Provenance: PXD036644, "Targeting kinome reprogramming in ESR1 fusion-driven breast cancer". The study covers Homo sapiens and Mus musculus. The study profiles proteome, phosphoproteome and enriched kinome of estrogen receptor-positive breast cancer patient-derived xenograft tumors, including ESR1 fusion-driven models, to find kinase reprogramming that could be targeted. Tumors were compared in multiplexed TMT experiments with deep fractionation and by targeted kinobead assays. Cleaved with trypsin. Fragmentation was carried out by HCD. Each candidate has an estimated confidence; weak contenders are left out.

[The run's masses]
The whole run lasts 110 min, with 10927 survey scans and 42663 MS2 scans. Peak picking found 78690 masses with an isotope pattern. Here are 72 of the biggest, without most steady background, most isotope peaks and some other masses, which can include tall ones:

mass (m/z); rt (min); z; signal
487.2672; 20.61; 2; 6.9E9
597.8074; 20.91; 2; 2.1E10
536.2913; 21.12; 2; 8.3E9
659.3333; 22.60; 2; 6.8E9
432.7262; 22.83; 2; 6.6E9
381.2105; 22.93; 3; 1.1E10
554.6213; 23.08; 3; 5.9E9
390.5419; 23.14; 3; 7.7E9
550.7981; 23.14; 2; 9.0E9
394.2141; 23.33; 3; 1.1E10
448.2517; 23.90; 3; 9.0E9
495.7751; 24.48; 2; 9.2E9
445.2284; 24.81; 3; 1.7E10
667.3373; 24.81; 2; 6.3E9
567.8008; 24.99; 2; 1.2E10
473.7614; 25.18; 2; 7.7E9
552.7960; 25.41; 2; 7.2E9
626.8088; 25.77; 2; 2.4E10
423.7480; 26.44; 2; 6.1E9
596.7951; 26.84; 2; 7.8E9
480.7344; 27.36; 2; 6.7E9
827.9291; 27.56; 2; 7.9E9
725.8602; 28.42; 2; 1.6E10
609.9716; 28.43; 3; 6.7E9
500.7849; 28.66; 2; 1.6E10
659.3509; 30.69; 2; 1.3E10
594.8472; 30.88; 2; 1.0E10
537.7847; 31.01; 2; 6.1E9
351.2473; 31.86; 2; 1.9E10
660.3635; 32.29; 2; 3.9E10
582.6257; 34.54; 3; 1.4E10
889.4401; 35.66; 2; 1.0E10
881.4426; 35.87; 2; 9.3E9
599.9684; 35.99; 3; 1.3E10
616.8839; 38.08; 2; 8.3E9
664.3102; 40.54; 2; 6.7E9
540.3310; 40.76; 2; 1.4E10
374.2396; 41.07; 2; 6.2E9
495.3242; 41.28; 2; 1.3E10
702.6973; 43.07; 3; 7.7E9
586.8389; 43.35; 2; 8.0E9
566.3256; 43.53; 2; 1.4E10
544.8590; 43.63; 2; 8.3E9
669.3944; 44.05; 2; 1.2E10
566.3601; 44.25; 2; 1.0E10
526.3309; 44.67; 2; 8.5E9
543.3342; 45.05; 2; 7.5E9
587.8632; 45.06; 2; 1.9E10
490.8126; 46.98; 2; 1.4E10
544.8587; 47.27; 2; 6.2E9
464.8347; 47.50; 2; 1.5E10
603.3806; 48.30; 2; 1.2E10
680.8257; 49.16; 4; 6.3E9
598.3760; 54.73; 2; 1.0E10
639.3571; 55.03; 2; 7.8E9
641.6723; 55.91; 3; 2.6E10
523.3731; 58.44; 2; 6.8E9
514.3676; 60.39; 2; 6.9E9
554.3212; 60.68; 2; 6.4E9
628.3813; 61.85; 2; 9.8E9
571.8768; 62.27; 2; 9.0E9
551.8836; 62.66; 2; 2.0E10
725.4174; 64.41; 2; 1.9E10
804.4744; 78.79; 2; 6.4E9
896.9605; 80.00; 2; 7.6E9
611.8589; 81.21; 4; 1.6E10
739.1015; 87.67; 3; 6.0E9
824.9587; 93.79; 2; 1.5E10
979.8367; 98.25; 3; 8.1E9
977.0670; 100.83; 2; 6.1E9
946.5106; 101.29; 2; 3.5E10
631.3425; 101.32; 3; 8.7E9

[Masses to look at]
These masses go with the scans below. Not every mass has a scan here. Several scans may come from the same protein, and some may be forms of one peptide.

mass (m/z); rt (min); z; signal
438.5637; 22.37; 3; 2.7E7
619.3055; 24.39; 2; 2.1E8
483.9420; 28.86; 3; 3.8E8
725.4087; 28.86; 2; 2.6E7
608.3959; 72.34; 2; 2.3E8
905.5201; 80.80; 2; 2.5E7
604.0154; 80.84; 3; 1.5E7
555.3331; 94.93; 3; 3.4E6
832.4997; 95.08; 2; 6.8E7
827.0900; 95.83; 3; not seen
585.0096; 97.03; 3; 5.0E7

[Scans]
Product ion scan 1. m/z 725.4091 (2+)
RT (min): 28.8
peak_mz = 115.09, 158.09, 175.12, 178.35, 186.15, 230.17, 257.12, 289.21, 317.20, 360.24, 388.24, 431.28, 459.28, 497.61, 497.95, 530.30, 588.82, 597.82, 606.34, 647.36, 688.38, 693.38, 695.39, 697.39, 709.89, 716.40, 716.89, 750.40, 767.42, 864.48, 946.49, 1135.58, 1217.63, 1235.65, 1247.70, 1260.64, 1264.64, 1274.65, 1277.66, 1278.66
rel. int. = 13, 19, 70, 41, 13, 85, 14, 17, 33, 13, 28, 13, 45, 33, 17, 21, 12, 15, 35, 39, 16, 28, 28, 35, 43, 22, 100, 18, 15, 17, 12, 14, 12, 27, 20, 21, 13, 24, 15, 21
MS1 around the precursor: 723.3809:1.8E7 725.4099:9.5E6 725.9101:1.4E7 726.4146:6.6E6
Ions assigned:
y1 175.12
y5 530.30
b1 317.20
b2 388.24
b3 459.28
b4 606.34
b5 693.38
b6 750.40
b10(2+) 588.82
y1-17 158.09
a1 289.21
a2 360.24
a3 431.28
precursor-18(2+) 716.40
precursor-17(2+) 716.89
internal GAQ 257.12
cleaved tag 230.17
Top candidate: (tmt)-SAAFSGR(me)GAQVR
Assignment confidence: 85%
Also possible: none
Protein: Keratin, type II cytoskeletal 7 (KRT7, P08729) (or a close relative)

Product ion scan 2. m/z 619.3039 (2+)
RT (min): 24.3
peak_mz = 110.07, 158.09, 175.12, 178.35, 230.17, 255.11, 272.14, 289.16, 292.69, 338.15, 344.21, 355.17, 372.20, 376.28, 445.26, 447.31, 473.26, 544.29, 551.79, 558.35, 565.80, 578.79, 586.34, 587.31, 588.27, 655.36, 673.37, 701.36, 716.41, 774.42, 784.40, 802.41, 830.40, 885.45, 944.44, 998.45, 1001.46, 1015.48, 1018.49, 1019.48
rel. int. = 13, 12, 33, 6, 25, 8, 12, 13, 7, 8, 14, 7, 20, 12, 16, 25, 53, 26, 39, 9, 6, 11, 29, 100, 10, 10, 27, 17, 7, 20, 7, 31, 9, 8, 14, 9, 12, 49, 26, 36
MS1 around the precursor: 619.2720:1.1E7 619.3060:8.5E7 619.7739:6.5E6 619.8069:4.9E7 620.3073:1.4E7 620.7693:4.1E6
Ions assigned:
y1 175.12
y2 289.16
b1 344.21
b2 473.26
b3 586.34
b4 673.37
b5 802.41
y1-17 158.09
y2-17 272.14
y3-64 372.20
y5-64 588.27
y6-64 701.36
y7-64 830.40
b4-18 655.36
b5-18 784.40
b6-64 885.45
a2 445.26
a3 558.35
a5 774.42
precursor-64(2+) 587.31
cleaved tag 230.17
Top candidate: (tmt)-NEISEM(ox)NR
Assignment confidence: 99%
Also possible: none
Protein: Keratin, type II cytoskeletal 7 (KRT7, P08729) (or a close relative)

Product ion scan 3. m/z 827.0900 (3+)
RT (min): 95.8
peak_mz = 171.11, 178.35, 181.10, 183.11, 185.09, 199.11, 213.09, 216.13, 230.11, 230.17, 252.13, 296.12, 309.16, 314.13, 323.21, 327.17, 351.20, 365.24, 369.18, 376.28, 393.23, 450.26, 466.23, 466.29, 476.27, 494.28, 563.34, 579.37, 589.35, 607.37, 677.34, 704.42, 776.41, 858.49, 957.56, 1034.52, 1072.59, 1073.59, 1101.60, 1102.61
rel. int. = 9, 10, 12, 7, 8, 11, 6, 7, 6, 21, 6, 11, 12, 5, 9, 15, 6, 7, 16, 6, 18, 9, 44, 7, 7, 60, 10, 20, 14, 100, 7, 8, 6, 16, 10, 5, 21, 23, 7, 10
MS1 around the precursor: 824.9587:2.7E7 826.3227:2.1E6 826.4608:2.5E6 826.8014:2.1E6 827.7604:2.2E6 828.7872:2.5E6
Ions assigned:
y10 1101.60
b4 677.34
b5 776.41
y8-18(2+) 450.26
cleaved tag 230.17
y10 M+1 1102.61
Top candidate: (tmt)-FENGVAEGMVDPSLNPISAFR
Assignment confidence: 60%
Also possible: none
Protein: Alpha-1,3-mannosyl-glycoprotein 4-beta-N-acetylglucosaminyltransferase A (MGAT4A, Q9UM21), if the peptide is right

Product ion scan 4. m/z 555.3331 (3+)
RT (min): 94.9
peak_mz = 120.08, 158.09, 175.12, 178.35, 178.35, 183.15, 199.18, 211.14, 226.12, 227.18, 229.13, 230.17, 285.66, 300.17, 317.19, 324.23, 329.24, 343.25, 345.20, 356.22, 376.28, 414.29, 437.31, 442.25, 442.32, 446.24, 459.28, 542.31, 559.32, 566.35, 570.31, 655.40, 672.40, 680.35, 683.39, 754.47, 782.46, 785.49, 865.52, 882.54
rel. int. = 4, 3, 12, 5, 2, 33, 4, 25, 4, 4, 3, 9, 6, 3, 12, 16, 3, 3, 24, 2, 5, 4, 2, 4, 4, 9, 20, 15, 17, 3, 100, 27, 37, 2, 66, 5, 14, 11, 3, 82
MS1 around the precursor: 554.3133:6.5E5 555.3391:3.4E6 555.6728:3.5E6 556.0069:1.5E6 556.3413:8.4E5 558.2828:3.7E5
Ions assigned:
y1 175.12
y3 317.19
y4 446.24
y5 559.32
y6 672.40
y7 785.49
y8 882.54
b1 345.20
b2 442.25
b3 570.31
b4 683.39
b5 782.46
y1-17 158.09
y2-17 229.13
y3-17 300.17
y8-17 865.52
a3 542.31
a4 655.40
a5 754.47
internal PI-28 183.15
internal IL-28 199.18
internal PI 211.14
internal PQ 226.12
internal IL 227.18
internal PIL 324.23
internal LIE 356.22
internal PILI 437.31
internal PILIE 566.35
cleaved tag 230.17
Top candidate: (tmt)-DPQLVPILIEAAR
Assignment confidence: 99%
Also possible: none
Protein: Sterol-4-alpha-carboxylate 3-dehydrogenase, decarboxylating (NSDHL, Q15738)

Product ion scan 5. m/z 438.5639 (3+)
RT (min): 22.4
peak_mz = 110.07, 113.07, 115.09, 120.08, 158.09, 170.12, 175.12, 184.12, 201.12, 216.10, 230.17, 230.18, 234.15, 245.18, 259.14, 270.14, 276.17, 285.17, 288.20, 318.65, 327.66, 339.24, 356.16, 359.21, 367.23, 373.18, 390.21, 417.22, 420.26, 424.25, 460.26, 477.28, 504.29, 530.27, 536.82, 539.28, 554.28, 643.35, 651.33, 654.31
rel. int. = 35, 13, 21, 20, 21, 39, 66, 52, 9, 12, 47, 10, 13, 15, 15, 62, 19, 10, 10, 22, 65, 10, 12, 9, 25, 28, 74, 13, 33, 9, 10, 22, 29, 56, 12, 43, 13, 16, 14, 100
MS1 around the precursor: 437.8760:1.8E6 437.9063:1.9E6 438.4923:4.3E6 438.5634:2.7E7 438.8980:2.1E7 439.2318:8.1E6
Ions assigned:
y1 175.12
y2 276.17
b1 367.23
b1(2+) 184.12
b2 424.25
b3 539.28
b3(2+) 270.14
b4 654.31
b4(2+) 327.66
y1-17 158.09
y2-17 259.14
y3-18 373.18
y4-17 530.27
y5-17 643.35
b4-18(2+) 318.65
a1 339.24
H immonium 110.07
cleaved tag 230.17
Top candidate: (tmt)-HGDDLRN(deam)TR
Assignment confidence: 90%
Also possible: none
Protein: Keratin, type II cytoskeletal 7 (KRT7, P08729) (or a close relative)

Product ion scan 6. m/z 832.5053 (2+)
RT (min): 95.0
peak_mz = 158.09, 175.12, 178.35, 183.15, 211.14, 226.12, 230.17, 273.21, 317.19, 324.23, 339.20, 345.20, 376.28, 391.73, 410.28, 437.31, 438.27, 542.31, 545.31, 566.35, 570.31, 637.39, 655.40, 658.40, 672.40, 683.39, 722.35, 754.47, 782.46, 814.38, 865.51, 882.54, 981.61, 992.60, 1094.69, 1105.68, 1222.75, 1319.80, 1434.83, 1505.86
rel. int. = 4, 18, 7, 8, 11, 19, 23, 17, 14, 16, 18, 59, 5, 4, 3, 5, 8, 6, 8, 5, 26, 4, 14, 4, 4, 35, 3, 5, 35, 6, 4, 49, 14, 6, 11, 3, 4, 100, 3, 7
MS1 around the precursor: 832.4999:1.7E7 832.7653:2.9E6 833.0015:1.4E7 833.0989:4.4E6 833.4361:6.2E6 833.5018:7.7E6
Same neutral mass as scan 4, in a different charge state and at about the same time. Shared peaks include scan 4's b1, b3, b4, b5, y1, y3, y6 and y8.
Ions assigned:
y1 175.12
y3 317.19
y6 672.40
y8 882.54
y9 981.61
y10 1094.69
y11 1222.75
y12 1319.80
b1 345.20
b3 570.31
b4 683.39
b5 782.46
b7 992.60
b8 1105.68
y1-17 158.09
y8-17 865.51
a3 542.31
a4 655.40
a5 754.47
internal PI-28 183.15
internal PI 211.14
internal PQ 226.12
internal PIL 324.23
internal PQL 339.20
internal PILI 437.31
internal PQLV 438.27
internal PILIE 566.35
internal PILIEA 637.39
cleaved tag 230.17
Top candidate: (tmt)-DPQLVPILIEAAR
Assignment confidence: 90%
Also possible: none
Protein: Sterol-4-alpha-carboxylate 3-dehydrogenase, decarboxylating (NSDHL, Q15738)

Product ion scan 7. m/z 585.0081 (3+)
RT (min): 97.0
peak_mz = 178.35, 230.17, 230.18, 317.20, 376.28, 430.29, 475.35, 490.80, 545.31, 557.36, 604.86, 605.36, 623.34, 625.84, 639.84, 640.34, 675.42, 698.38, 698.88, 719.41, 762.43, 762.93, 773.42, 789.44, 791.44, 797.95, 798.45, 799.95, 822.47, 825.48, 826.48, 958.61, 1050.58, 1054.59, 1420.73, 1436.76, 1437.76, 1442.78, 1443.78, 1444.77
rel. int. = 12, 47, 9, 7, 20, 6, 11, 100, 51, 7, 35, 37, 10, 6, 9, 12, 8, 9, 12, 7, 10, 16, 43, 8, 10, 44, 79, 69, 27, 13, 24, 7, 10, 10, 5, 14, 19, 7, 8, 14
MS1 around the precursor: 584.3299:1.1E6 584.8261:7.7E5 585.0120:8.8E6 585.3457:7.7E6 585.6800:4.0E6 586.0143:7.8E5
Ions assigned:
y1 376.28
y2 475.35
y7(2+) 490.80
y9(2+) 604.86
b1 317.20
b2 430.29
b3 545.31
b5 773.42
cleaved tag 230.17
y9(2+) M+1 605.36
Top candidate: (tmt)-SLDLDGIIAEVK(tmt), carrying a sodium ion in place of a proton (+21.982 Da) at an undetermined site
Assignment confidence: 90%
Also possible: none
Protein: Keratin, type II cytoskeletal 7 (KRT7, P08729) (or a close relative)

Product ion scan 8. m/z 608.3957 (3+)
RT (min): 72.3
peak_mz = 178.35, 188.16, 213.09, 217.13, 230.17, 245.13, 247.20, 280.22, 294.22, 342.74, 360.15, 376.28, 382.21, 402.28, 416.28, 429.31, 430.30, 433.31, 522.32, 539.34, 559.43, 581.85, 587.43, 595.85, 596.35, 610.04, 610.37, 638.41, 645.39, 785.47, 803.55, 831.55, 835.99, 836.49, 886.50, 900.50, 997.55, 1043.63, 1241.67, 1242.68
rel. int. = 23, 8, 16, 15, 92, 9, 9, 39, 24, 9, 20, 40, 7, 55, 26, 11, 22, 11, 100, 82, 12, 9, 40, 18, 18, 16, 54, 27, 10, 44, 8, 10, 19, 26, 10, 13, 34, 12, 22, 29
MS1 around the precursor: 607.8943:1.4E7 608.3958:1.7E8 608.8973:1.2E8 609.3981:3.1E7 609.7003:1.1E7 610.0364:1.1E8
Ions assigned:
y1 376.28
b1 587.43
b1(2+) 294.22
b2(2+) 342.74
b3 831.55
b3(2+) 416.28
y6-17(2+) 610.37
a1 559.43
a3 803.55
cleaved tag 230.17
Top candidate: (tmt)-K(tmt)PFQMK(tmt)K(tmt)
Assignment confidence: 65%
Also possible: none
Protein: Tubulin polyglutamylase TTLL6 (TTLL6, Q8N841), if the peptide is right

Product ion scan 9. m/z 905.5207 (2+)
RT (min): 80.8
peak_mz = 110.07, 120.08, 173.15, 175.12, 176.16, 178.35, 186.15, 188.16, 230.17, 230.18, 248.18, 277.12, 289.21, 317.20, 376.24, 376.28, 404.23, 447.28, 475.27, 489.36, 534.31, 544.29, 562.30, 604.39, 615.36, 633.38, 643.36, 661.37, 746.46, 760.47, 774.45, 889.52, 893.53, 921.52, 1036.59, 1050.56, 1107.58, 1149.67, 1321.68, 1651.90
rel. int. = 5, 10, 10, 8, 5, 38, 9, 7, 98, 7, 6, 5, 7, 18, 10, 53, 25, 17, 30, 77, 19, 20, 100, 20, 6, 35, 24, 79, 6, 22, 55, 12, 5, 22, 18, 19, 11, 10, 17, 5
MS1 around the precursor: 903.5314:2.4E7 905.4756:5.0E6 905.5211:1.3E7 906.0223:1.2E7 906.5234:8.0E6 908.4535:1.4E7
Ions assigned:
y1 376.28
y2 489.36
y3 604.39
y5 760.47
y6 889.52
y7 1036.59
y8 1149.67
b1 317.20
b2 404.23
b3 475.27
b4 562.30
b5 661.37
b6 774.45
b7 921.52
b8 1050.56
b9 1107.58
b11 1321.68
b4-18 544.29
b5-18 643.36
a1 289.21
a2 376.24
a3 447.28
a4 534.31
a5 633.38
a6 746.46
a7 893.53
internal FE 277.12
F immonium 120.08
cleaved tag 230.17
Top candidate: (tmt)-SSASVIFEGVDIK(tmt)
Assignment confidence: 99%
Also possible: none
Protein: Sterol-4-alpha-carboxylate 3-dehydrogenase, decarboxylating (NSDHL, Q15738)

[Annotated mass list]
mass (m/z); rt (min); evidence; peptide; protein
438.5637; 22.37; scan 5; (tmt)-HGDDLRN(deam)TR; KRT7 (or a close relative)
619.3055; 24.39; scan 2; (tmt)-NEISEM(ox)NR; KRT7 (or a close relative)
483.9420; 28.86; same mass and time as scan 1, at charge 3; (tmt)-SAAFSGR(me)GAQVR; KRT7 (or a close relative)
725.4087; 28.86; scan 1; (tmt)-SAAFSGR(me)GAQVR; KRT7 (or a close relative)
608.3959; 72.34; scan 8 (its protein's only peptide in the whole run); (tmt)-K(tmt)PFQMK(tmt)K(tmt) (uncertain); TTLL6, if the peptide is right (rests on one peptide)
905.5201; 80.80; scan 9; (tmt)-SSASVIFEGVDIK(tmt); NSDHL
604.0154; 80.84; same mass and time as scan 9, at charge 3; (tmt)-SSASVIFEGVDIK(tmt); NSDHL
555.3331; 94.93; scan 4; (tmt)-DPQLVPILIEAAR; NSDHL
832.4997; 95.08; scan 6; (tmt)-DPQLVPILIEAAR; NSDHL
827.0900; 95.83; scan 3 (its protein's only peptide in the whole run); (tmt)-FENGVAEGMVDPSLNPISAFR (uncertain); MGAT4A, if the peptide is right (rests on one peptide)
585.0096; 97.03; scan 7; (tmt)-SLDLDGIIAEVK(tmt) + a sodium ion in place of a proton (+21.982 Da) (site open); KRT7 (or a close relative)

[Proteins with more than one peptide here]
- Scans 1, 2, 5 and 7: 4 peptides of Keratin, type II cytoskeletal 7 (KRT7, P08729). These scans cover residues 14-25, 254-265 and 297-313 of its 469 residues.
- Scans 4, 6 and 9: 2 peptides of Sterol-4-alpha-carboxylate 3-dehydrogenase, decarboxylating (NSDHL, Q15738). These scans cover residues 144-156 and 208-220 of its 373 residues.